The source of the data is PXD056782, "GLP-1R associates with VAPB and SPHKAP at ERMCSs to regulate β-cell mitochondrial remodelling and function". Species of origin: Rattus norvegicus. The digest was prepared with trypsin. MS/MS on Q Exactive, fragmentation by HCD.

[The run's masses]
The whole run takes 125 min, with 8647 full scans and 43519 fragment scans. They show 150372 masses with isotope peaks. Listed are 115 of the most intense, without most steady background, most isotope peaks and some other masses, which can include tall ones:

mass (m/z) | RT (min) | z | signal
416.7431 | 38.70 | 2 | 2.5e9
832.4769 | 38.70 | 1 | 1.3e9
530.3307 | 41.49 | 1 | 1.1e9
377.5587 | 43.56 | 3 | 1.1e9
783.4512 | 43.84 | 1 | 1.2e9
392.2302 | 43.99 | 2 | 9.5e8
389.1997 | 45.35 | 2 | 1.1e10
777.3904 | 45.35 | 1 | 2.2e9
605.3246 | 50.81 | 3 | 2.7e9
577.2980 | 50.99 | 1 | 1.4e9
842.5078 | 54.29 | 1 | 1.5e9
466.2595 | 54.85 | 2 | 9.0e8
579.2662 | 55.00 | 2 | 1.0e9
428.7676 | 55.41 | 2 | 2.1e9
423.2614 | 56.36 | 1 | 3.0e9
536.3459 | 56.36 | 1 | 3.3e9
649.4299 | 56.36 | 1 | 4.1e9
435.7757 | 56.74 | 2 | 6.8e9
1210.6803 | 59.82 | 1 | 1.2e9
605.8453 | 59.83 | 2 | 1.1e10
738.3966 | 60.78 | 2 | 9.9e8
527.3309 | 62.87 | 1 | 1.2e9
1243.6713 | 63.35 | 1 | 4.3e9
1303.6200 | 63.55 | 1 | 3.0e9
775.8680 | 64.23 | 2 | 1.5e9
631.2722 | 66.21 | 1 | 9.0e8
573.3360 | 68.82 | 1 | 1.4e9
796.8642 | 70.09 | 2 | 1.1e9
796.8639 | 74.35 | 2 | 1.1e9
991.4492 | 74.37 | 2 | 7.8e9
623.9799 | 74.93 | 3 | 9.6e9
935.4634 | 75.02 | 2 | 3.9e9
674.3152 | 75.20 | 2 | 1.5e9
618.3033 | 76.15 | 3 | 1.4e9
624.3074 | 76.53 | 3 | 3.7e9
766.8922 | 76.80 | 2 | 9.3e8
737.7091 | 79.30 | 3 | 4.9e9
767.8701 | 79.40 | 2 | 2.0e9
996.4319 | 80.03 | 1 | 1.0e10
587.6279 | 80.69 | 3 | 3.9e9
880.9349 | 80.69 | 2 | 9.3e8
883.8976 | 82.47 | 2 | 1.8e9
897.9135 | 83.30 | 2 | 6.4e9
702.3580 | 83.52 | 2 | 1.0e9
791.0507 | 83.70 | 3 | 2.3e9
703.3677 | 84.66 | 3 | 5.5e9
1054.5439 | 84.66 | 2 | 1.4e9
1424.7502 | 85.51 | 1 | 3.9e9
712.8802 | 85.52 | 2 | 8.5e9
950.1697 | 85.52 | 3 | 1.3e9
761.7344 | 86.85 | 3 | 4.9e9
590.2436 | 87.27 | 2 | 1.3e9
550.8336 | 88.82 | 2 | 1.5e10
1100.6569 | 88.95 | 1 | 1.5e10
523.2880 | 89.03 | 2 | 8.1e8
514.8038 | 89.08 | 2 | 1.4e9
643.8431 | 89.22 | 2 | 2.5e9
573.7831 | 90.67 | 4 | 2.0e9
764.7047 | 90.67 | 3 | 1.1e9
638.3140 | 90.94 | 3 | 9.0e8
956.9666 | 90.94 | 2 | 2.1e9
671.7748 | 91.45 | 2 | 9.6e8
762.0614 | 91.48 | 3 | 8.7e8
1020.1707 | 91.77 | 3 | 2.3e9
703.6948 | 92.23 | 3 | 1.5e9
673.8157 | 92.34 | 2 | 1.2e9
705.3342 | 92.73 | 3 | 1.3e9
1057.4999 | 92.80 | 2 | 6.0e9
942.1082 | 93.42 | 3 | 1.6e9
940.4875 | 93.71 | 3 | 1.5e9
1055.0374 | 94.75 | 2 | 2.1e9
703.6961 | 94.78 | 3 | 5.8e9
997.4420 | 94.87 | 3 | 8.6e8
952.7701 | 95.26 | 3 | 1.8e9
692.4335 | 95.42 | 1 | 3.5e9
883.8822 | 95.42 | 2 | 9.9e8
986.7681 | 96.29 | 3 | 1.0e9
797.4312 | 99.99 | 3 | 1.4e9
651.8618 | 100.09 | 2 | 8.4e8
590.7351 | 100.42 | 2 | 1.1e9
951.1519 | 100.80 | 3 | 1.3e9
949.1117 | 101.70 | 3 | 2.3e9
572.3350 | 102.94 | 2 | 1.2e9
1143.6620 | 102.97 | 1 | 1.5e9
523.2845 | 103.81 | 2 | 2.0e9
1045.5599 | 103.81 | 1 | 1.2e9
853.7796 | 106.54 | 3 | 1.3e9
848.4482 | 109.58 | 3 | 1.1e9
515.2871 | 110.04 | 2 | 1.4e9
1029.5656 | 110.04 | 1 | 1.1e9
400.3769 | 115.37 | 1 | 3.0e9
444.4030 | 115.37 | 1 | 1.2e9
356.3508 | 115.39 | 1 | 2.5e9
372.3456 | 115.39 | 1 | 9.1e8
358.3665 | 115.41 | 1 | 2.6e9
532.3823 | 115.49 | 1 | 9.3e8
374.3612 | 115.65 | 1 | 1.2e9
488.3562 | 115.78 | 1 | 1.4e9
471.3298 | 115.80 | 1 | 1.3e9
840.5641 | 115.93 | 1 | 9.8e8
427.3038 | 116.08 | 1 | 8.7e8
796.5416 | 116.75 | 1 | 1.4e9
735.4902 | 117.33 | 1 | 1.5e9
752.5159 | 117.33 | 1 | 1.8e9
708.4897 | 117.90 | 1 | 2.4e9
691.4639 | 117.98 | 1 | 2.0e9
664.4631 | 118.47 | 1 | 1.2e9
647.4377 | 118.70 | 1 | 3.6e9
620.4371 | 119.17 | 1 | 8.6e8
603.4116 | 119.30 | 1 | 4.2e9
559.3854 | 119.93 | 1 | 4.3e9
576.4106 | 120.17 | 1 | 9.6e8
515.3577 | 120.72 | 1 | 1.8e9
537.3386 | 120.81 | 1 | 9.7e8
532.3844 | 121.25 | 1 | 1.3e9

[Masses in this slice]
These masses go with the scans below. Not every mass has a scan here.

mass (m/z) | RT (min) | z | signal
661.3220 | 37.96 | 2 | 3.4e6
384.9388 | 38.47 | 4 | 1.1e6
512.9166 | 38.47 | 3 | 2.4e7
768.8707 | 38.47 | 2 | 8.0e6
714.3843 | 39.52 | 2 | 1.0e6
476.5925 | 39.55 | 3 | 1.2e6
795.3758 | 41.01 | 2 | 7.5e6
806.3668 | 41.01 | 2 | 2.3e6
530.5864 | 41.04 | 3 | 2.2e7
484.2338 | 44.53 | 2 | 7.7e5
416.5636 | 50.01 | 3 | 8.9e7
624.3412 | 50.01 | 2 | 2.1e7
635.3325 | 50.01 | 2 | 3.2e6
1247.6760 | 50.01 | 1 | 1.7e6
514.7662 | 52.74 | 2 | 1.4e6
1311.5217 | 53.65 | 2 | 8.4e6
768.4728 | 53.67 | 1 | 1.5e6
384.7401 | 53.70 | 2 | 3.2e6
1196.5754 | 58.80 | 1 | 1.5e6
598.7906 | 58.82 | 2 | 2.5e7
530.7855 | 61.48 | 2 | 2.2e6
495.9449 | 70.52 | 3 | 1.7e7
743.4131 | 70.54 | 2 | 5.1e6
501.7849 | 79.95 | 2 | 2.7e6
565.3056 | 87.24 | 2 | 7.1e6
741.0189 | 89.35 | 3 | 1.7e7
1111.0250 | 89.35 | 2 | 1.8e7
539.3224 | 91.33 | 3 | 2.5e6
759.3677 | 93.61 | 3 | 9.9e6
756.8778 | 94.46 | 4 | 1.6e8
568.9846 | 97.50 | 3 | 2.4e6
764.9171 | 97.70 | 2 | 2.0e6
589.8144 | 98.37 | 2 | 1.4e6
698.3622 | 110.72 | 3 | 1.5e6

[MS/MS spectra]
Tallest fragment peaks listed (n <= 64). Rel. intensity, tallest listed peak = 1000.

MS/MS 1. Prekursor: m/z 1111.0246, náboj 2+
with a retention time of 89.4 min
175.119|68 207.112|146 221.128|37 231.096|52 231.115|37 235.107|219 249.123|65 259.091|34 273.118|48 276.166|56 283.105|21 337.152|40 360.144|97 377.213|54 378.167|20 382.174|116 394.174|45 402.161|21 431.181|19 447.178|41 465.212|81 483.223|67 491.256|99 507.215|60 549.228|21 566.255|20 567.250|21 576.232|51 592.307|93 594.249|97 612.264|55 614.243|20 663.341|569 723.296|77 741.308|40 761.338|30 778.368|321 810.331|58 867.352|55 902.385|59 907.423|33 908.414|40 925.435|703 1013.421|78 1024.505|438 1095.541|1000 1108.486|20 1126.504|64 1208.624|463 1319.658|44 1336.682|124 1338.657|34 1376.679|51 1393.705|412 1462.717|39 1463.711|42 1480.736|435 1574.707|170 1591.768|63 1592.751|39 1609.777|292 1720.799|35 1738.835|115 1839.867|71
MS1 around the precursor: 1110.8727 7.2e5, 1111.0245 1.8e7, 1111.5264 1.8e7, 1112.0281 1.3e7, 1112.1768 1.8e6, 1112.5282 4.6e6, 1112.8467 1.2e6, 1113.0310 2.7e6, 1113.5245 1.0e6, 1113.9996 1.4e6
What each peak is:
175.119 y1 +R
276.166 y2 +T
377.213 y3 +T
491.256 y4 +N
592.307 y5 +T
663.341 y6 +A
778.368 y7 +D
925.435 y8 +F
1024.505 y9 +V
1095.541 y10 +A
1208.624 y11 +I
1336.682 y12 +Q
1393.705 y13 +G
1480.736 y14 +S
1609.777 y15 +E
1738.835 y16 +E
1839.867 y17 +T
235.107 b2 +AY
382.174 b3 +F
483.223 b4 +T
612.264 b5 +E
741.308 b6 +E
1013.421 b9 +SGQ
1126.504 b10 +I
761.338 y7-17
907.423 y8-18
908.414 y8-17
1319.658 y12-17
1376.679 y13-17
1462.717 y14-18
1463.711 y14-17
1591.768 y15-18
1592.751 y15-17
1720.799 y16-18
465.212 b4-18
594.249 b5-18
723.296 b6-18
810.331 b7-18
867.352 b8-18
1108.486 b10-18
207.112 a2
221.128 internal FT-28
231.096 internal TE
231.115 internal FT-18
249.123 internal FT
259.091 internal EE
273.118 internal SGQ
378.167 internal FTE
402.161 internal ESGQ
Candidates:
- AYFTEESGQIAVFDATNTTR, 99%

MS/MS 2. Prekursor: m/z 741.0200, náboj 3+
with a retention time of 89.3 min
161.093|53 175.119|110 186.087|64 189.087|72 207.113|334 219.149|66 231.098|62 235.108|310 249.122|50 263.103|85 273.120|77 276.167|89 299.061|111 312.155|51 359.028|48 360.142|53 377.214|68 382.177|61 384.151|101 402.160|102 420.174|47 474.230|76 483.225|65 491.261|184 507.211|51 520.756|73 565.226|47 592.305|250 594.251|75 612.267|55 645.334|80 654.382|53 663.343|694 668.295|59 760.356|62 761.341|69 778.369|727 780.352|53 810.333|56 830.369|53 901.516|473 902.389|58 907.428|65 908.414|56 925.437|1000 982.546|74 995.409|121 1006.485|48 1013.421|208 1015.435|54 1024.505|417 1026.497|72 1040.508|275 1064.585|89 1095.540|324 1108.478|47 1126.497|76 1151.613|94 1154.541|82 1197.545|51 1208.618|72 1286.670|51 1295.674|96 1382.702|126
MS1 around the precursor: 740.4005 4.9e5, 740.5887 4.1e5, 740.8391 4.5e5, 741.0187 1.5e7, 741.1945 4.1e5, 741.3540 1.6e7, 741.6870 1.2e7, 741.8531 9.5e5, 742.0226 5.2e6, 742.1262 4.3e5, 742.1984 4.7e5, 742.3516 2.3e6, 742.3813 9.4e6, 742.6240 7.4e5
Same neutral mass as scan 1, in a different charge state and at about the same time. The peaks in common include scan 1's y4, y5, y6, y7, y8, y9, y10 and y11.
What each peak is:
175.119 y1 +R
276.167 y2 +T
377.214 y3 +T
491.261 y4 +N
592.305 y5 +T
663.343 y6 +A
778.369 y7 +D
925.437 y8 +F
1024.505 y9 +V
1095.540 y10 +A
1208.618 y11 +I
235.108 b2 +AY
382.177 b3 +F
483.225 b4 +T
612.267 b5 +E
1013.421 b9
1126.497 b10 +I
1197.545 b11 +A
474.230 y4-17
645.334 y6-18
760.356 y7-18
761.341 y7-17
907.428 y8-18
908.414 y8-17
594.251 b5-18
810.333 b7-18
995.409 b9-18
207.113 a2
186.087 internal GQ
231.098 internal TE
249.122 internal FT
263.103 internal FD
273.120 internal SGQ
360.142 internal TEE
402.160 internal ESGQ
507.211 internal FTEE
Candidates:
- AYFTEESGQIAVFDATNTTR, 99%

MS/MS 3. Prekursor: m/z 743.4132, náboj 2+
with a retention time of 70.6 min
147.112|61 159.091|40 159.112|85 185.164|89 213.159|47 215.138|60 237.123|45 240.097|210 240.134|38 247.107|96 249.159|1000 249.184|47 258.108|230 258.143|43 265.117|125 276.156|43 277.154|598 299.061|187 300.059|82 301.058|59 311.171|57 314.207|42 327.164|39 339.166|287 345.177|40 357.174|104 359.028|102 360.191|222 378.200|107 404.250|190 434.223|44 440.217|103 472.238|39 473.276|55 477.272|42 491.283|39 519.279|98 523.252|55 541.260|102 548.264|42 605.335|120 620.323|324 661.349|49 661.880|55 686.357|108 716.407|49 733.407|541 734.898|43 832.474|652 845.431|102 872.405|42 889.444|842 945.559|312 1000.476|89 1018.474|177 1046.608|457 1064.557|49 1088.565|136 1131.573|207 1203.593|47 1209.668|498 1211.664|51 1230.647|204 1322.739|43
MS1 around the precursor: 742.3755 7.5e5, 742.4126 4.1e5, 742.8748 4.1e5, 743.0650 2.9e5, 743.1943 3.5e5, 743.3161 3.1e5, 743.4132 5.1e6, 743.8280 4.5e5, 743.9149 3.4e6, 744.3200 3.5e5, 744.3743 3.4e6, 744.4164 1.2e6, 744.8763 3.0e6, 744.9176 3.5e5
What each peak is:
147.112 y1 +K
276.156 y2 +E
404.250 y3 +K
519.279 y4 +D
620.323 y5 +T
733.407 y6 +I
832.474 y7 +V
945.559 y8 +L
1046.608 y9 +T
1209.668 y10 +Y
605.335 y10^2
661.880 y11^2 +L
277.154 b2 +YL
440.217 b3 +Y
541.260 b4 +T
258.143 y2-18
523.252 b4-18
1064.557 b9-18
661.349 b11-18^2
249.159 a2
734.898 precursor-17^2
185.164 internal LV-28
213.159 internal LV
215.138 internal TL
237.123 internal YT-28
247.107 internal YT-18
265.117 internal YT
314.207 internal TLV
327.164 internal TDK-18
345.177 internal TDK
360.191 internal LYT-18
378.200 internal LYT
477.272 internal YTLV
491.283 internal LYTL
Candidates:
- YLYTLVITDKEK, 99%
Probably co-isolated: EQVLEPMLNGTEK [z=2] - b2 258.108, b3 357.174, y4 434.223, y5 548.264, y8 889.444, y10 1131.573

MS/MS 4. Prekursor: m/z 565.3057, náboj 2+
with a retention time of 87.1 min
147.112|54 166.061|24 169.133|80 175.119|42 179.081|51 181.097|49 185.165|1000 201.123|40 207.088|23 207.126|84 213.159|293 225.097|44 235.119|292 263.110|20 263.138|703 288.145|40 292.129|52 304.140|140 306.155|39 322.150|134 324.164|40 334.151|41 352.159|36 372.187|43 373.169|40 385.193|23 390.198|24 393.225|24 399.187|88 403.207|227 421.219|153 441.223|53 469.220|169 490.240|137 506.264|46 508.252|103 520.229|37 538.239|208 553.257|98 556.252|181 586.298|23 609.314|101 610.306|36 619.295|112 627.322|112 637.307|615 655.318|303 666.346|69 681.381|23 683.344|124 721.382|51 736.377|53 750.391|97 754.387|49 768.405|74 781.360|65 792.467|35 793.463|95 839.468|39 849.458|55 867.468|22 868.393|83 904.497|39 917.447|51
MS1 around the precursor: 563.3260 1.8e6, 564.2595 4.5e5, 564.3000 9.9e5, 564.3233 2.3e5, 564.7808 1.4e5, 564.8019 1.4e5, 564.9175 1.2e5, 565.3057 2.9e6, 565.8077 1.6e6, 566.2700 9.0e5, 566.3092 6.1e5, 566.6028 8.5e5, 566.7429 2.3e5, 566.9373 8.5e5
What each peak is:
263.138 y2 +PF
586.298 y5 +HSV
683.344 y6 +P
917.447 y8 +FS
213.159 b2 +LV
768.405 b7
867.468 b8 +V
750.391 b7-18
849.458 b8-18
185.165 a2
304.140 internal SPH-18
306.155 internal HSV-18
322.150 internal SPH
324.164 internal HSV
421.219 internal PHSV
469.220 internal FSPH
Candidates:
- LVFSPHSVPF, 99%

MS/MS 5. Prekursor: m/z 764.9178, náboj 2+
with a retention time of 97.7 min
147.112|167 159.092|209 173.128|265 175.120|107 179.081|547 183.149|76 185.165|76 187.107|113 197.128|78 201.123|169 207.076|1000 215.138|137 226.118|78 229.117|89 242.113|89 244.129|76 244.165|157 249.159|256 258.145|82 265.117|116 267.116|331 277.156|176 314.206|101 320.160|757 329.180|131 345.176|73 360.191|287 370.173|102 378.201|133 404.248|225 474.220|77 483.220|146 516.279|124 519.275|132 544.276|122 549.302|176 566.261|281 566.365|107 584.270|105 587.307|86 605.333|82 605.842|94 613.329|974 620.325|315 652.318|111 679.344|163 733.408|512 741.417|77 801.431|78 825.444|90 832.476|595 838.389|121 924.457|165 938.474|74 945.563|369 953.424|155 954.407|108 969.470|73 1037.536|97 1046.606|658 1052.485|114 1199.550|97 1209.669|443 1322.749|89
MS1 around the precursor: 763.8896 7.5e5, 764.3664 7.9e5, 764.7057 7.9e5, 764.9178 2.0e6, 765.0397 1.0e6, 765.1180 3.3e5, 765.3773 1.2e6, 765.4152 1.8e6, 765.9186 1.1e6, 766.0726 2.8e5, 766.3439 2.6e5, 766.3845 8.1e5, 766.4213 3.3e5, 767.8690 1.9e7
Compared with scan 3, this peptide measures about 43.01 Da heavier. The peaks in common include scan 3's y4, y5, y6, y7, y8, y9, y10 and y10^2. Moved by the same mass: that scan's b2 to 320.160, b3 to 483.220, b4 to 584.270.
What each peak is:
147.112 y1 +K
404.248 y3 +KE
519.275 y4 +D
620.325 y5 +T
733.408 y6 +I
832.476 y7 +V
945.563 y8 +L
1046.606 y9 +T
1209.669 y10 +Y
605.333 y10^2
1322.749 y11 +L
207.076 b1 +[+43.0058]-Y
320.160 b2 +L
483.220 b3 +Y
584.270 b4 +T
258.145 y2-18
566.261 b4-18
679.344 b5-18
179.081 a1
197.128 internal TL-18
215.138 internal TL
244.129 internal DK
249.159 internal LY-28
265.117 internal YT
277.156 internal LY
314.206 internal TLV
345.176 internal TDK
360.191 internal LYT-18
378.201 internal LYT
474.220 internal TDKE
Candidates:
- [+43.0058]-YLYTLVITDKEK, 90%

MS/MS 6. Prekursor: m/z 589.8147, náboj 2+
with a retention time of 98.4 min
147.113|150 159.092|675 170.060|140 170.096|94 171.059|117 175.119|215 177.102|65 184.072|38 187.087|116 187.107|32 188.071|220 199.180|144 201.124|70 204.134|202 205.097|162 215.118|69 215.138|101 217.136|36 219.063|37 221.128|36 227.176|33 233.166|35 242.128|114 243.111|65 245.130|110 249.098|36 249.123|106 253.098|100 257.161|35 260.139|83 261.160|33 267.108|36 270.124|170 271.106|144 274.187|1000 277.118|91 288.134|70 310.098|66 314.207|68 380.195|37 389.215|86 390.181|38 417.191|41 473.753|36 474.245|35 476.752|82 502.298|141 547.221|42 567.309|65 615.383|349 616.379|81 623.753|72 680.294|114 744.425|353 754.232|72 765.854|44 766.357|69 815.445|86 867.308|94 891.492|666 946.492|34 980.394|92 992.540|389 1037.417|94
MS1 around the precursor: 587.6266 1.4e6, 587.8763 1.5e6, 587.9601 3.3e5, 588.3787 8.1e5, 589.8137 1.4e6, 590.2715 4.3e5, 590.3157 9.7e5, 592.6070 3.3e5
What each peak is:
175.119 y1 +R
274.187 y2 +V
389.215 y3 +D
502.298 y4 +L
615.383 y5 +I
744.425 y6 +E
891.492 y7 +F
992.540 y8 +T
288.134 b2 +WT
257.161 y2-17
270.124 b2-18
417.191 b3-18
260.139 a2
199.180 internal IL-28
221.128 internal TF-28
227.176 internal IL
249.123 internal TF
277.118 internal FE
159.092 imm(W)
Candidates:
- WTFEILDVR, 99%

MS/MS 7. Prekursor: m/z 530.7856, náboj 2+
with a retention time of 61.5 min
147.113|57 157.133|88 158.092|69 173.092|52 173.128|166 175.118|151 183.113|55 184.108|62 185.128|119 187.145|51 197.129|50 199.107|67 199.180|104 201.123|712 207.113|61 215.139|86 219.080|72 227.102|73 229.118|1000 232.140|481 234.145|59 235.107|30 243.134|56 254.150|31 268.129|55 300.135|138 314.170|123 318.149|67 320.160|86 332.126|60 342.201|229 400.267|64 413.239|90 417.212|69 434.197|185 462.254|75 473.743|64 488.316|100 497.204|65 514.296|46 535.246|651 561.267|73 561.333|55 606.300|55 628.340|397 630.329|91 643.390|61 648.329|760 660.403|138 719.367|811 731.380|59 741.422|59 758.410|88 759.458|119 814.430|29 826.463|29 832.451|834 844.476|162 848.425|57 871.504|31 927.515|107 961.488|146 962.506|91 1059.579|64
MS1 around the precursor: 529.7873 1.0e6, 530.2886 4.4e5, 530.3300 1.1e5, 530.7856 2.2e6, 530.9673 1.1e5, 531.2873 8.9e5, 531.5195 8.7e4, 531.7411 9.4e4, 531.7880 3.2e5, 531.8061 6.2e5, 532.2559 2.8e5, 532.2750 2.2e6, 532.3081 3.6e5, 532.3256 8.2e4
What each peak is:
175.118 y1 +R
232.140 y2 +G
434.197 y4 +SD
535.246 y5 +T
268.129 y5^2
648.329 y6 +L
719.367 y7 +A
832.451 y8 +L
961.488 y9 +E
229.118 b2 +VE
342.201 b3 +L
413.239 b4 +A
158.092 y1-17
201.123 a2
157.133 internal LA-28
185.128 internal LA
187.145 internal LT-28
197.129 internal LT-18
215.139 internal LT
243.134 internal EL
314.170 internal ELA
Candidates:
- VELALTSDGR, 99%

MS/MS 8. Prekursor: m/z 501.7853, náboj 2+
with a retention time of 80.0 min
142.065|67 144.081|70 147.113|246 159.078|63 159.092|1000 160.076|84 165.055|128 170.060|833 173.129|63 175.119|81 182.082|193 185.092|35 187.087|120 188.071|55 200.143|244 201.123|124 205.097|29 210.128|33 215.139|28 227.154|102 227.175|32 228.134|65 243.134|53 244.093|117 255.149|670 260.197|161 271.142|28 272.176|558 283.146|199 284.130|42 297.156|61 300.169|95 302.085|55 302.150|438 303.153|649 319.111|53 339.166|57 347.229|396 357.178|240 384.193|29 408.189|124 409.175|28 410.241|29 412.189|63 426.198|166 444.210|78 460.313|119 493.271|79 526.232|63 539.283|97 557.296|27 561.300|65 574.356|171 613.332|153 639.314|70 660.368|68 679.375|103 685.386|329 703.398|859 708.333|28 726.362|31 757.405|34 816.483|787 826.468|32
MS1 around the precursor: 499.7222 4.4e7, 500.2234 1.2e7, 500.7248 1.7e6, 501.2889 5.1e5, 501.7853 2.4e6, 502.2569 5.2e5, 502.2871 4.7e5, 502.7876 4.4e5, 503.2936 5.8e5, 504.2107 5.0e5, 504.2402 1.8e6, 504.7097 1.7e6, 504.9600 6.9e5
What each peak is:
147.113 y1 +K
260.197 y2 +L
347.229 y3 +S
460.313 y4 +I
574.356 y5 +N
703.398 y6 +E
816.483 y7 +L
300.169 b2 +WL
685.386 y6-18
526.232 b4-17
639.314 b5-17
272.176 a2
493.271 precursor-17^2
173.129 internal IS-28
201.123 internal IS
215.139 internal LE-28
228.134 internal NI
243.134 internal LE
244.093 internal EN
339.166 internal LEN-18
357.178 internal LEN
444.210 internal ENIS
159.092 imm(W)
Candidates:
- WLENISLK, 99%

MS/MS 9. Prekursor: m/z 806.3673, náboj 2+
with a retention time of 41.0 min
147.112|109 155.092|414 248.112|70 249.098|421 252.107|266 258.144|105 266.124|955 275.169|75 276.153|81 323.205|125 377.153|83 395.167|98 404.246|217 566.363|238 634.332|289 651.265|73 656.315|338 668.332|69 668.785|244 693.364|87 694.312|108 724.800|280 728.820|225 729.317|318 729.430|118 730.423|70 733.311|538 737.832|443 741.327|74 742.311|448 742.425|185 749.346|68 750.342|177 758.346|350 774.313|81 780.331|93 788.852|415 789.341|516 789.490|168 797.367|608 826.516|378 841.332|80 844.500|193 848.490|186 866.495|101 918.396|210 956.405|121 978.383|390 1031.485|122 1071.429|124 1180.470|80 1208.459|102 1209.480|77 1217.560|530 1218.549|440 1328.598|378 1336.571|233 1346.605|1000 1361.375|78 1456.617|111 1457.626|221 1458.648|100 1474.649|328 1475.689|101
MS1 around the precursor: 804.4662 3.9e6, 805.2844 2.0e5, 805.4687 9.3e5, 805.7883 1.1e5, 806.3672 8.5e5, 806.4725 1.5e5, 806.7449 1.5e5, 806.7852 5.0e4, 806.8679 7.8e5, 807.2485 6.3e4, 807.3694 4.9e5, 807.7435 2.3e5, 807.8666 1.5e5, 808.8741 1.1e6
What each peak is:
147.112 y1 +K
276.153 y2 +E
404.246 y3 +K
634.332 y5 +TE
918.396 y7 +FD[+21.9819]
1031.485 y8 +I
1217.560 y10 +GE
1346.605 y11 +E
1474.649 y12 +Q
737.832 y12^2
266.124 b2 +HQ
395.167 b3 +E
694.312 b6 +GEI
978.383 b8 +FD[+21.9819]
1208.459 b10 +TE
1336.571 b11 +K
668.785 b11^2
733.311 b12^2 +E
258.144 y2-18
1328.598 y11-18
1457.626 y12-17
728.820 y12-18^2
729.317 y12-17^2
248.112 b2-18
249.098 b2-17
377.153 b3-18
724.800 b12-17^2
797.367 precursor-18^2
Candidates:
- HQEGEIFDTEKEK with a sodium ion in place of a proton (+21.982 Da) (unlocalised), 90%

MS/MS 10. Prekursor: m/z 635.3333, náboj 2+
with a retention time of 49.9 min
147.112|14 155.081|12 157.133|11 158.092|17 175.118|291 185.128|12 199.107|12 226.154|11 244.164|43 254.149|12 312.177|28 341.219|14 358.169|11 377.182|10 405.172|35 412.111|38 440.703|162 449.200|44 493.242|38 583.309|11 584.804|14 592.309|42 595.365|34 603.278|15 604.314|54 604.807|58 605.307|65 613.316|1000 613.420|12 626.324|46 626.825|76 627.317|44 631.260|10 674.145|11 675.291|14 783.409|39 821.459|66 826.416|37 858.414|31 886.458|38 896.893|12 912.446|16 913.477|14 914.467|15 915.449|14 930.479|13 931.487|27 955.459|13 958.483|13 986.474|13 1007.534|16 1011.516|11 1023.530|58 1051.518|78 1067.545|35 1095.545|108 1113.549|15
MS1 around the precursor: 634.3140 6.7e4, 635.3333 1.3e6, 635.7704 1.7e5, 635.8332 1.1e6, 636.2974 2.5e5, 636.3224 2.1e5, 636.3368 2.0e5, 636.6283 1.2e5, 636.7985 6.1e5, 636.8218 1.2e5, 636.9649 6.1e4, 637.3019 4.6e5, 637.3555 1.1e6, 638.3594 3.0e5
What each peak is:
175.118 y1 +R
312.177 y2 +H
595.365 y5 +VAI
821.459 y7 +PE
584.804 y10^2 +PVE[+21.9819]
199.107 b2 +TP
449.200 b4 +VE[+21.9819]
675.291 b6 +PE
958.483 b9 +VAI
1095.545 b10 +H
158.092 y1-17
955.459 y8-17
1067.545 a10
626.324 precursor-18^2
Candidates:
- TPVEPEVAIHR, carrying a sodium ion in place of a proton (+21.982 Da) at an undetermined site, 90%

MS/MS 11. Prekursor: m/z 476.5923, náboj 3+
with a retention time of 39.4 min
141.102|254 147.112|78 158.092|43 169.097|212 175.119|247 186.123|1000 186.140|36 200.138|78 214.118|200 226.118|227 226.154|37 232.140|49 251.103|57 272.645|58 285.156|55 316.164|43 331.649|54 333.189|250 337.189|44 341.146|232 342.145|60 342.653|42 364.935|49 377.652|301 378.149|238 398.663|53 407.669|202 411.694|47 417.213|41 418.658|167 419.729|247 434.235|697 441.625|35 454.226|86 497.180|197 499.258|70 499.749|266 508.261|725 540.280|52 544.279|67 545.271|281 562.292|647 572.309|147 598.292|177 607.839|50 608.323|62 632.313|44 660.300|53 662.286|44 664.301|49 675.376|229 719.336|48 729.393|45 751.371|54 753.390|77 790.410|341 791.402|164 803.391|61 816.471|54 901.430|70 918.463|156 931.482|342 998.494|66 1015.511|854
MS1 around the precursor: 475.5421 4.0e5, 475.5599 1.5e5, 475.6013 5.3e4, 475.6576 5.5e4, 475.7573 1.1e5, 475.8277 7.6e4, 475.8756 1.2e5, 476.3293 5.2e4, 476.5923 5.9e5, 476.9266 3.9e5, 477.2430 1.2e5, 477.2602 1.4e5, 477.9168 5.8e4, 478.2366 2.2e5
What each peak is:
175.119 y1 +R
232.140 y2 +G
333.189 y3 +T
434.235 y4 +T
562.292 y5 +Q
675.376 y6 +L
790.410 y7 +D
918.463 y8 +Q
1015.511 y9 +P
508.261 y9^2
572.309 y10^2 +K
214.118 b2 +NV
285.156 b3 +A
753.390 b7
158.092 y1-17
316.164 y3-17
417.213 y4-17
544.279 y5-18
545.271 y5-17
272.645 y5-18^2
901.430 y8-17
998.494 y9-17
499.258 y9-18^2
499.749 y9-17^2
186.123 a2
200.138 internal AK
226.118 internal PQ
226.154 internal KP
341.146 internal PQD
454.226 internal PQDL
Candidates:
- NVAKPQDLQTTGR, 99%

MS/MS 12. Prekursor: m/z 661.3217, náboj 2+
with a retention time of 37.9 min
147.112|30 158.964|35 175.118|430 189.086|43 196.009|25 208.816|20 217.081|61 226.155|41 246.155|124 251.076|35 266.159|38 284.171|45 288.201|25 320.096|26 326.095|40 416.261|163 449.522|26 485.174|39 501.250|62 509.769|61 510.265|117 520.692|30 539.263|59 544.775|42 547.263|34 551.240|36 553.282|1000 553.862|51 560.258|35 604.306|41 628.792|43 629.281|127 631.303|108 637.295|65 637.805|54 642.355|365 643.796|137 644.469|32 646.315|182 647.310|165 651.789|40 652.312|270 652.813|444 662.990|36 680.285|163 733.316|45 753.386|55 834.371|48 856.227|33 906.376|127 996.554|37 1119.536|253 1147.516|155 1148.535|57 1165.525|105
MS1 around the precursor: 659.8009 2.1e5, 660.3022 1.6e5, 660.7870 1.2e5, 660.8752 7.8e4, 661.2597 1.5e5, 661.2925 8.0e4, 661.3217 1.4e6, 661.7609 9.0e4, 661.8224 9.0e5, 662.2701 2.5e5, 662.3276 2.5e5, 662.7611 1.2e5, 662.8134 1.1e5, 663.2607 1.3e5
What each peak is: no ion series assigned
Candidates: unidentified

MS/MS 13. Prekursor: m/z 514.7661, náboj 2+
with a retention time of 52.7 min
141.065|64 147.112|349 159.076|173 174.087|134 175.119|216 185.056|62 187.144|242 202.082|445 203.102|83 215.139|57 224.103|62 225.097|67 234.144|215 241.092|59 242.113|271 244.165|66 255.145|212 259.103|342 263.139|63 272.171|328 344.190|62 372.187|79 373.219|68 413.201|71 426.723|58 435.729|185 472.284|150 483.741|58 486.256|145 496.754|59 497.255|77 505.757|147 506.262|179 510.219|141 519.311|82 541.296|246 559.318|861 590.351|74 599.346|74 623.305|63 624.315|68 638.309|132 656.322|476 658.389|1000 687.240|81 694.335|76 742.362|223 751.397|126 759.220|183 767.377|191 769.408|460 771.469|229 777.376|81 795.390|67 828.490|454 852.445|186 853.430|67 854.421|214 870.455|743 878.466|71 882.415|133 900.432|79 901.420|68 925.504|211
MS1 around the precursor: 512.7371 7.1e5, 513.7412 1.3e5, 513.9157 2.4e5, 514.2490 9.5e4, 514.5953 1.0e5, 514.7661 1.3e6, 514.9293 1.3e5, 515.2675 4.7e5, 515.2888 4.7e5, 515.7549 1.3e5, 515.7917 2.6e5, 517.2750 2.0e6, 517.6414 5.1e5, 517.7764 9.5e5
What each peak is:
147.112 y1 +K
234.144 y2 +S
519.311 y5 +LAT
656.322 y6 +D[+21.9819]
769.408 y7 +L
870.455 y8 +T
435.729 y8^2
486.256 y9^2 +T
159.076 b2 +GT
510.219 b5 +TLD[+21.9819]
623.305 b6 +L
694.335 b7 +A
795.390 b8 +T
882.415 b9 +S
638.309 y6-18
751.397 y7-18
852.445 y8-18
853.430 y8-17
426.723 y8-18^2
141.065 b2-18
242.113 b3-18
777.376 b8-18
854.421 a9
505.757 precursor-18^2
506.262 precursor-17^2
Candidates:
- GTTLDLATSK + a sodium ion in place of a proton (+21.982 Da) (site open), 90%

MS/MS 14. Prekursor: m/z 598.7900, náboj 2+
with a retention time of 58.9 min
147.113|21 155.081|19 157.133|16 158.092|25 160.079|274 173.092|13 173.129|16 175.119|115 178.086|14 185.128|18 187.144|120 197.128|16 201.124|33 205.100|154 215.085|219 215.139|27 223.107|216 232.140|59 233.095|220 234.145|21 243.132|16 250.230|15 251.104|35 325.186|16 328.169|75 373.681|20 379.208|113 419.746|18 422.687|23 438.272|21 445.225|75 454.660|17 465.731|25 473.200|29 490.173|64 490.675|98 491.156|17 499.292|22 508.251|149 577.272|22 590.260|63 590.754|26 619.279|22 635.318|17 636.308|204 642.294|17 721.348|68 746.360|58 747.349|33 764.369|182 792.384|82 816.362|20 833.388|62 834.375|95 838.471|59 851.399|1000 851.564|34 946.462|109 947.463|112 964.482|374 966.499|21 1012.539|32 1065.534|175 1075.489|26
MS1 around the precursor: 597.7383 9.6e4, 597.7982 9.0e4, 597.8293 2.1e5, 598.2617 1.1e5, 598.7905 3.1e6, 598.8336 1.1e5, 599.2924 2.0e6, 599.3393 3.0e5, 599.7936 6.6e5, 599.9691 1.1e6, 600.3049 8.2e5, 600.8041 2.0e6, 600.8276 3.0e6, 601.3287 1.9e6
What each peak is:
175.119 y1 +R
232.140 y2 +G
379.208 y3 +F
508.251 y4 +E
636.308 y5 +Q
764.369 y6 +Q
851.399 y7 +S
964.482 y8 +I
1065.534 y9 +T
233.095 b2 +MT
158.092 y1-17
619.279 y5-17
746.360 y6-18
373.681 y6-18^2
833.388 y7-18
834.375 y7-17
947.463 y8-17
215.085 b2-18
328.169 b3-18
205.100 a2
173.129 internal IS-28
187.144 internal TI-28
197.128 internal TI-18
201.124 internal IS
215.139 internal TI
473.200 internal SQQE
Candidates:
- MTISQQEFGR, 99%

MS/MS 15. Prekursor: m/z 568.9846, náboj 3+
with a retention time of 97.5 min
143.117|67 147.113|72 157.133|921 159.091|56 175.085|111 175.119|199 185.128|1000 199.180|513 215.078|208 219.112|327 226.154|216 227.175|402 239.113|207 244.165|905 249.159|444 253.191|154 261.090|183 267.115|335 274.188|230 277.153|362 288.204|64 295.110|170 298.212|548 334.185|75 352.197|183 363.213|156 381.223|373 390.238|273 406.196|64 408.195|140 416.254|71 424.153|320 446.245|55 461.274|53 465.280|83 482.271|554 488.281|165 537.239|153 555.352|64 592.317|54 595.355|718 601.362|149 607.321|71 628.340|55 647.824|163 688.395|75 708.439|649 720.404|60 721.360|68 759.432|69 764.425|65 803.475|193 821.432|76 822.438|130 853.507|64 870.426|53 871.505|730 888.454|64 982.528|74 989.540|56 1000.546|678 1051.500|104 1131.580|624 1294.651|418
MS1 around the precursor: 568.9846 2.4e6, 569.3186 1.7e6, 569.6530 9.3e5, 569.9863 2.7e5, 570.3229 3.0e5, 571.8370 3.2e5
What each peak is:
147.113 y1 +K
244.165 y2 +P
381.223 y3 +H
482.271 y4 +T
595.355 y5 +L
708.439 y6 +L
871.505 y7 +Y
1000.546 y8 +E
1131.580 y9 +M
1294.651 y10 +Y
647.824 y10^2
185.128 b2 +LA
298.212 b3 +L
226.154 y2-18
363.213 y3-18
982.528 y8-18
157.133 a2
199.180 internal LL-28
227.175 internal LL
239.113 internal TH
249.159 internal LY-28
261.090 internal ME
267.115 internal YM-28
277.153 internal LY
295.110 internal YM
334.185 internal LTH-18
352.197 internal LTH
390.238 internal LLY
406.196 internal EYL
408.195 internal LYM
424.153 internal YME
461.274 internal ALLY
465.280 internal LLTH
537.239 internal LYME
Candidates:
- LALLYMEYLLTHPK, 99%

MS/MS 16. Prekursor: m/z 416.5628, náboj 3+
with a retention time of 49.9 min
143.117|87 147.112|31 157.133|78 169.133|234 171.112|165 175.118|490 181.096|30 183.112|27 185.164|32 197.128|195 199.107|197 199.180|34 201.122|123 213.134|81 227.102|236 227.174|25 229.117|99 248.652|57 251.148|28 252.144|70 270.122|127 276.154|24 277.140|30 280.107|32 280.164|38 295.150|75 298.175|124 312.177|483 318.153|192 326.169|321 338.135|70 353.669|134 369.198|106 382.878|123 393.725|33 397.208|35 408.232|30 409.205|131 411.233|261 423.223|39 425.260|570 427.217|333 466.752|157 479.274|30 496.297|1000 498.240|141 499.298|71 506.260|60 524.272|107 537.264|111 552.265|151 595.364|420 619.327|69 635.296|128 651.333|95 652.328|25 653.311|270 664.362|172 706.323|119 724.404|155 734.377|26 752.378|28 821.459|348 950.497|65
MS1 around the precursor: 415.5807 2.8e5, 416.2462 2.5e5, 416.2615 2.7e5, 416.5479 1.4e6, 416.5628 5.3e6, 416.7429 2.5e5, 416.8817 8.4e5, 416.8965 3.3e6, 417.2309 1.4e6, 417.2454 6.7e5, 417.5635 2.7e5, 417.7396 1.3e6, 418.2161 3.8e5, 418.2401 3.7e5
Relative to scan 10, the neutral mass is about 21.99 Da lighter. Recurring here: that scan's b2, y1, y2, y5 and y7. Shifted by that mass: scan 10's b4 to 427.217, b6 to 653.311.
What each peak is:
175.118 y1 +R
312.177 y2 +H
425.260 y3 +I
213.134 y3^2
496.297 y4 +A
248.652 y4^2
595.364 y5 +V
724.404 y6 +E
821.459 y7 +P
411.233 y7^2
950.497 y8 +E
382.878 y10^3 +PV
199.107 b2 +TP
298.175 b3 +V
427.217 b4 +E
524.272 b5 +P
653.311 b6 +E
752.378 b7 +V
295.150 y2-17
408.232 y3-17
479.274 y4-17
466.752 y8-18^2
181.096 b2-18
280.164 b3-18
409.205 b4-18
506.260 b5-18
635.296 b6-18
171.112 a2
169.133 internal PV-28
197.128 internal PV
201.122 internal VE-28
227.102 internal EP
229.117 internal VE
251.148 internal IH
326.169 internal PVE
397.208 internal PEVA
423.223 internal PVEP
552.265 internal PVEPE
651.333 internal PVEPEV
Candidates:
- TPVEPEVAIHR, 98%

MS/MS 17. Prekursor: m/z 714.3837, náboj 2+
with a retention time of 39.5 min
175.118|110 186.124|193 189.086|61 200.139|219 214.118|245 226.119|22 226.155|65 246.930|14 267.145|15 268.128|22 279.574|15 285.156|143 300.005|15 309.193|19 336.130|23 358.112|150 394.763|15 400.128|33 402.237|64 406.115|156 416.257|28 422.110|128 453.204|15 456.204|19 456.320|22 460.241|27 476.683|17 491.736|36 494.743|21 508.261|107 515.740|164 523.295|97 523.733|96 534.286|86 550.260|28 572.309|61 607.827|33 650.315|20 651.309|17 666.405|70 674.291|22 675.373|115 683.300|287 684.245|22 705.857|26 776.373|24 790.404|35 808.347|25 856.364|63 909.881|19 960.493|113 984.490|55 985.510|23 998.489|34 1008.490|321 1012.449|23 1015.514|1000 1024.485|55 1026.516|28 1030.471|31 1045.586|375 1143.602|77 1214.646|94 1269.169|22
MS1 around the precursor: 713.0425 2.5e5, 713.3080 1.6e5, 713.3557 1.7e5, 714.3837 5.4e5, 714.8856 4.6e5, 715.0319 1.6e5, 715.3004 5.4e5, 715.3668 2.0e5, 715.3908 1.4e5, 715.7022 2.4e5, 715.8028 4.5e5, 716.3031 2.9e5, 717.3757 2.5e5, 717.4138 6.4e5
The same neutral mass as scan 11, at another charge and at about the same time. The peaks in common include scan 11's b2, b3, y1, y6, y7, y9, y9^2 and y10^2.
What each peak is:
175.118 y1 +R
675.373 y6
790.404 y7 +D
1015.514 y9 +PQ
508.261 y9^2
1143.602 y10 +K
572.309 y10^2
1214.646 y11 +A
607.827 y11^2
214.118 b2 +NV
285.156 b3 +A
998.489 y9-17
267.145 b3-18
268.128 b3-17
186.124 a2
200.139 internal AK
226.119 internal PQ
226.155 internal KP
Candidates:
- NVAKPQDLQTTGR, 99%

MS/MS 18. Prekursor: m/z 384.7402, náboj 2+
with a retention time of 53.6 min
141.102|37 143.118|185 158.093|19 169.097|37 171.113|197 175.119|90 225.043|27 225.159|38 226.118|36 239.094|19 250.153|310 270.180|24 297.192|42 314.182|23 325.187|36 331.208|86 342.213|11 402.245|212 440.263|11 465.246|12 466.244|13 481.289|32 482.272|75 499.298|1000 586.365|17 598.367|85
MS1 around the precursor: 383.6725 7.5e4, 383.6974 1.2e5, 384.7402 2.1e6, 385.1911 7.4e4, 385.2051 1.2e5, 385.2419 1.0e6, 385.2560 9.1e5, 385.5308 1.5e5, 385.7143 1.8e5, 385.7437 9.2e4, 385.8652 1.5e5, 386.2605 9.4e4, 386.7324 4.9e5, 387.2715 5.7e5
What each peak is:
175.119 y1 +R
331.208 y3 +GV
402.245 y4 +A
499.298 y5 +P
250.153 y5^2
598.367 y6 +V
171.113 b2 +GL
270.180 b3 +V
158.093 y1-17
314.182 y3-17
482.272 y5-17
143.118 a2
141.102 internal PA-28
169.097 internal PA
226.118 internal PAG
325.187 internal VPAG
Candidates:
- GLVPAGVR, 99%

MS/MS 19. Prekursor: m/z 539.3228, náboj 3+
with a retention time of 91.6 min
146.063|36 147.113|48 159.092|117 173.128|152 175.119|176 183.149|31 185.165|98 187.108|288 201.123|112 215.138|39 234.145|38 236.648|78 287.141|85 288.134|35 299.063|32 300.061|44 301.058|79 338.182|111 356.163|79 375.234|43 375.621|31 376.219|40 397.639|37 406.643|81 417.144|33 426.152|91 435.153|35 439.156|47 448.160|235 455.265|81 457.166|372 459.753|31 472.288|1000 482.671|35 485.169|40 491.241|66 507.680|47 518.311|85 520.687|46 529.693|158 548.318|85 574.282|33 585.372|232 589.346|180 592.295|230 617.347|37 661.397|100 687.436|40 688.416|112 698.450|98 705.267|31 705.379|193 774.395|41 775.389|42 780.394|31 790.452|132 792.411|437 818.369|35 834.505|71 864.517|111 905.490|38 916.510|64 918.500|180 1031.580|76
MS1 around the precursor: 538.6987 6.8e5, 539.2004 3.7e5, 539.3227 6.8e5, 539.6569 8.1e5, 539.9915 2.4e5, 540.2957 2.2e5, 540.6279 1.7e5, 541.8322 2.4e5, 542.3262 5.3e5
What each peak is:
175.119 y1 +R
375.234 y3 +SL
472.288 y4 +P
236.648 y4^2
585.372 y5 +L
698.450 y6 +L
201.123 b2 +LS
338.182 b3 +H
548.318 b5 +PL
661.397 b6 +L
790.452 b7 +E
918.500 b8 +Q
459.753 b8^2
1031.580 b9 +L
455.265 y4-17
173.128 a2
Candidates:
- LSHPLLEQLLPSLR, 99%

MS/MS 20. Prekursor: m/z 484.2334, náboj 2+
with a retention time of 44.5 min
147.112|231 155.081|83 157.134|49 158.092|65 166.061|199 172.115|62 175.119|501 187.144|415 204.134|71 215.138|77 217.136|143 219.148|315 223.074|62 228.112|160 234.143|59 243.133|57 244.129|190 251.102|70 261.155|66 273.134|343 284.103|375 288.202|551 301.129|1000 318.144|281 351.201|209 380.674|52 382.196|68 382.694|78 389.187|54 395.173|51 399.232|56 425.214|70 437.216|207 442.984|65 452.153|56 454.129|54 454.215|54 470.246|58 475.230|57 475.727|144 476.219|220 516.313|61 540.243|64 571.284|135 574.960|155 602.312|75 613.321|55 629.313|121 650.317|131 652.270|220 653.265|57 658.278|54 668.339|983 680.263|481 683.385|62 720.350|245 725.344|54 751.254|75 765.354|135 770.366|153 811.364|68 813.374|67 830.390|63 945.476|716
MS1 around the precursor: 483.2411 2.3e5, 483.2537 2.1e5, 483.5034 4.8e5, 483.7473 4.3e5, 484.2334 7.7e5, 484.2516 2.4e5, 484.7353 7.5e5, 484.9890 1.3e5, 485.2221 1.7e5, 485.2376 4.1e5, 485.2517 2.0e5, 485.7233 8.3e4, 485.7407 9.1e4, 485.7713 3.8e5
What each peak is:
175.119 y1 +R
288.202 y2 +I
516.313 y4 +VE
301.129 b2 +HY
452.153 b3 +E[+21.9819]
680.263 b5 +VE
158.092 y1-17
399.232 y3-18
813.374 y6-17
273.134 a2
652.270 a5
475.230 precursor-18^2
Candidates:
- HYEVEIR + a sodium ion in place of a proton (+21.982 Da) (site open), 90%

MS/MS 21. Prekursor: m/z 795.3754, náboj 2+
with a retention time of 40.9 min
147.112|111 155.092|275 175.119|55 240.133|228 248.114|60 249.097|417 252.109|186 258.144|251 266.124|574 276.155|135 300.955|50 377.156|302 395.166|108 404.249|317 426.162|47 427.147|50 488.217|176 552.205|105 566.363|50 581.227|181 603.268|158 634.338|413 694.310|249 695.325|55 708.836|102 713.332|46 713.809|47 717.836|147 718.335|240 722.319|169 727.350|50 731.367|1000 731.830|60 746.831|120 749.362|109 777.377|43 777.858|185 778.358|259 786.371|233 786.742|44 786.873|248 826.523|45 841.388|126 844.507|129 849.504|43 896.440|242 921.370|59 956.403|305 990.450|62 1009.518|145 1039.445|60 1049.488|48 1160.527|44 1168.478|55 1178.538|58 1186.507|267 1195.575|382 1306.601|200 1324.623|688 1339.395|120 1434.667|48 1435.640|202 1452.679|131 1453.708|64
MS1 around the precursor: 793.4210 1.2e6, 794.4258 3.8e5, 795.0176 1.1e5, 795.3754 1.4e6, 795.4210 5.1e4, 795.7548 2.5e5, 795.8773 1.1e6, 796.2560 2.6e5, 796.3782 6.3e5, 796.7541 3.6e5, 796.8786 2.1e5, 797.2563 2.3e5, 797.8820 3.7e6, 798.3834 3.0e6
Against scan 9, this peptide measures about 21.98 Da lighter. Recurring here: that scan's b2, b3, b6, y1, y2, y3 and y5. Shifted by that mass, divided by the ion's charge: that scan's b8 to 956.403, b12^2 to 722.319, y8 to 1009.518, y10 to 1195.575, y11 to 1324.623.
What each peak is:
147.112 y1 +K
276.155 y2 +E
404.249 y3 +K
634.338 y5 +TE
749.362 y6 +D
896.440 y7 +F
1009.518 y8 +I
1195.575 y10 +GE
1324.623 y11 +E
1452.679 y12 +Q
266.124 b2 +HQ
395.166 b3 +E
581.227 b5 +GE
694.310 b6 +I
841.388 b7 +F
956.403 b8 +D
1186.507 b10 +TE
722.319 b12^2 +KE
258.144 y2-18
1178.538 y10-17
1306.601 y11-18
1434.667 y12-18
1435.640 y12-17
717.836 y12-18^2
718.335 y12-17^2
248.114 b2-18
249.097 b2-17
377.156 b3-18
1039.445 b9-18
1168.478 b10-18
713.809 b12-17^2
786.371 precursor-18^2
786.873 precursor-18^2 isotope
Candidates:
- HQEGEIFDTEKEK, 99%

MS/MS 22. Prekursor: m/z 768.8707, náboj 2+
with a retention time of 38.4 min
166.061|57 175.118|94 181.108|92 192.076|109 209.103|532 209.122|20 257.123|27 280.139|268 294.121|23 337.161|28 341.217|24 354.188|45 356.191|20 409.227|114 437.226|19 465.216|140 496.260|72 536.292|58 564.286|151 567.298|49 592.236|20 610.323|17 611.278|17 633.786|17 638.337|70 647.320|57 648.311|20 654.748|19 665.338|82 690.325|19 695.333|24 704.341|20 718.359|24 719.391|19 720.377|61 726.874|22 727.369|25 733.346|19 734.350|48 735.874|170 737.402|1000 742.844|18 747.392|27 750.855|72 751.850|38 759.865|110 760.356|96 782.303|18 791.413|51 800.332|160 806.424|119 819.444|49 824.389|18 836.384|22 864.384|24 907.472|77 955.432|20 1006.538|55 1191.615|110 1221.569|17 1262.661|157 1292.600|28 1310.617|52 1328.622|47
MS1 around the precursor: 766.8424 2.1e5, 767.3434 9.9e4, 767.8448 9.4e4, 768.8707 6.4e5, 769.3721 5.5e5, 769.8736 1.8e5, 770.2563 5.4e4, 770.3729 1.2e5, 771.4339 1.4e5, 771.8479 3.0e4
What each peak is:
175.118 y1 +R
409.227 y3 +PH
496.260 y4 +S
567.298 y5 +A
638.337 y6 +A
737.402 y7 +V
1328.622 y13
733.346 y14^2 +H
209.103 b2 +AH
280.139 b3 +A
337.161 b4 +G
465.216 b5 +Q
564.286 b6 +V
665.338 b7 +T
800.332 b8 +C[+31.9898]
719.391 y7-18
720.377 y7-17
955.432 y9-18
1310.617 y13-18
647.320 b7-18
648.311 b7-17
181.108 a2
437.226 a5
536.292 a6
759.865 precursor-18^2
760.356 precursor-17^2
257.123 internal AGQ
356.191 internal AGQV
Candidates:
- AHAGQVTC[+31.9898]VAASPHR, 90%

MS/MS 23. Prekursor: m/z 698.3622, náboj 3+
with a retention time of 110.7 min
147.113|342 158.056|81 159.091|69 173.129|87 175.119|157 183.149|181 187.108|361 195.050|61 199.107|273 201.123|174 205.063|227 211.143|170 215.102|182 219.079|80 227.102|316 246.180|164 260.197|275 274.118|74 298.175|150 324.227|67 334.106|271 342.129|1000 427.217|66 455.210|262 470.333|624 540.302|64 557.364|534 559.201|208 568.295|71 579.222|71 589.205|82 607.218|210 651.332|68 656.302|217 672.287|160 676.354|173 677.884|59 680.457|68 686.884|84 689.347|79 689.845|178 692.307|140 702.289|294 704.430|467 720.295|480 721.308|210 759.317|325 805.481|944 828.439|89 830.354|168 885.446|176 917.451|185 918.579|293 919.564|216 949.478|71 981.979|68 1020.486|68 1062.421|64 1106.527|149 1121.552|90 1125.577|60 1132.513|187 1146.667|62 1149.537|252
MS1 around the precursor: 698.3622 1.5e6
What each peak is:
147.113 y1 +K
260.197 y2 +L
470.333 y4 +PI
557.364 y5 +S
704.430 y6 +F
805.481 y7 +T
1146.667 y10 +DLL
686.884 y12^2 +PE
205.063 b2 +M[+15.9949]G
334.106 b3 +E
607.218 b5 +SW
720.295 b6 +I
677.884 y12-18^2
589.205 b5-18
656.302 b6-64
702.289 b6-18
579.222 a5
692.307 a6
183.149 internal IP-28
199.107 internal PE-28
211.143 internal IP
227.102 internal PE
274.118 internal SW
298.175 internal SPI
324.227 internal PIL
342.129 internal PED
455.210 internal IPED
568.295 internal PEDLL
159.091 imm(W)
Candidates:
- M[+15.9949]GESWIPEDLLTFSPILK selected as M+1, 99%

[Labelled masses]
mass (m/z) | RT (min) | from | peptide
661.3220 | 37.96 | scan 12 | unassigned
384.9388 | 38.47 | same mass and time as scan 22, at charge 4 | AHAGQVTC[+31.9898]VAASPHR
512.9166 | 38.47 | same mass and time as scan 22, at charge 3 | AHAGQVTC[+31.9898]VAASPHR
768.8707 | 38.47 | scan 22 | AHAGQVTC[+31.9898]VAASPHR
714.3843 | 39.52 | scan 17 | NVAKPQDLQTTGR
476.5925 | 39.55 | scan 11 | NVAKPQDLQTTGR
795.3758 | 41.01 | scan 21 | HQEGEIFDTEKEK
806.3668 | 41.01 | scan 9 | HQEGEIFDTEKEK + a sodium ion in place of a proton (+21.982 Da) (site open)
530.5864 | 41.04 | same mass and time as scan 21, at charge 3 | HQEGEIFDTEKEK
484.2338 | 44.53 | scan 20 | HYEVEIR plus a sodium ion in place of a proton (+21.982 Da), site not determined
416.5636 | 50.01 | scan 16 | TPVEPEVAIHR
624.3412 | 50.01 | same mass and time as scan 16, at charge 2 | TPVEPEVAIHR
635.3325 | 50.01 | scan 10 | TPVEPEVAIHR, carrying a sodium ion in place of a proton (+21.982 Da) at an undetermined site
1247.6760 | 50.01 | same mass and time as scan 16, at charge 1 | TPVEPEVAIHR
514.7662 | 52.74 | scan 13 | GTTLDLATSK with a sodium ion in place of a proton (+21.982 Da) (unlocalised)
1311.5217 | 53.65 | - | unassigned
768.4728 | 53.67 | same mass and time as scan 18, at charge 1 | GLVPAGVR
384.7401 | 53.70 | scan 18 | GLVPAGVR
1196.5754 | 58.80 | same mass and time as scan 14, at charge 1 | MTISQQEFGR
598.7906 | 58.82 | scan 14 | MTISQQEFGR
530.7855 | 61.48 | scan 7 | VELALTSDGR
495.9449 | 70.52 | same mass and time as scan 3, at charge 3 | YLYTLVITDKEK
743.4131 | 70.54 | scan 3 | YLYTLVITDKEK
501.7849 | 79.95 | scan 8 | WLENISLK
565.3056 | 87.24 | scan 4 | LVFSPHSVPF
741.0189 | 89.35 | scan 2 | AYFTEESGQIAVFDATNTTR
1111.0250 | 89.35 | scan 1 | AYFTEESGQIAVFDATNTTR
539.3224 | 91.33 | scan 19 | LSHPLLEQLLPSLR
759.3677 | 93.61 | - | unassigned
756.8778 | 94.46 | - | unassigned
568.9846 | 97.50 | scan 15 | LALLYMEYLLTHPK
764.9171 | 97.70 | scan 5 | [+43.0058]-YLYTLVITDKEK
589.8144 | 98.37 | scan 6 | WTFEILDVR
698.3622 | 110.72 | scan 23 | M[+15.9949]GESWIPEDLLTFSPILK selected as M+1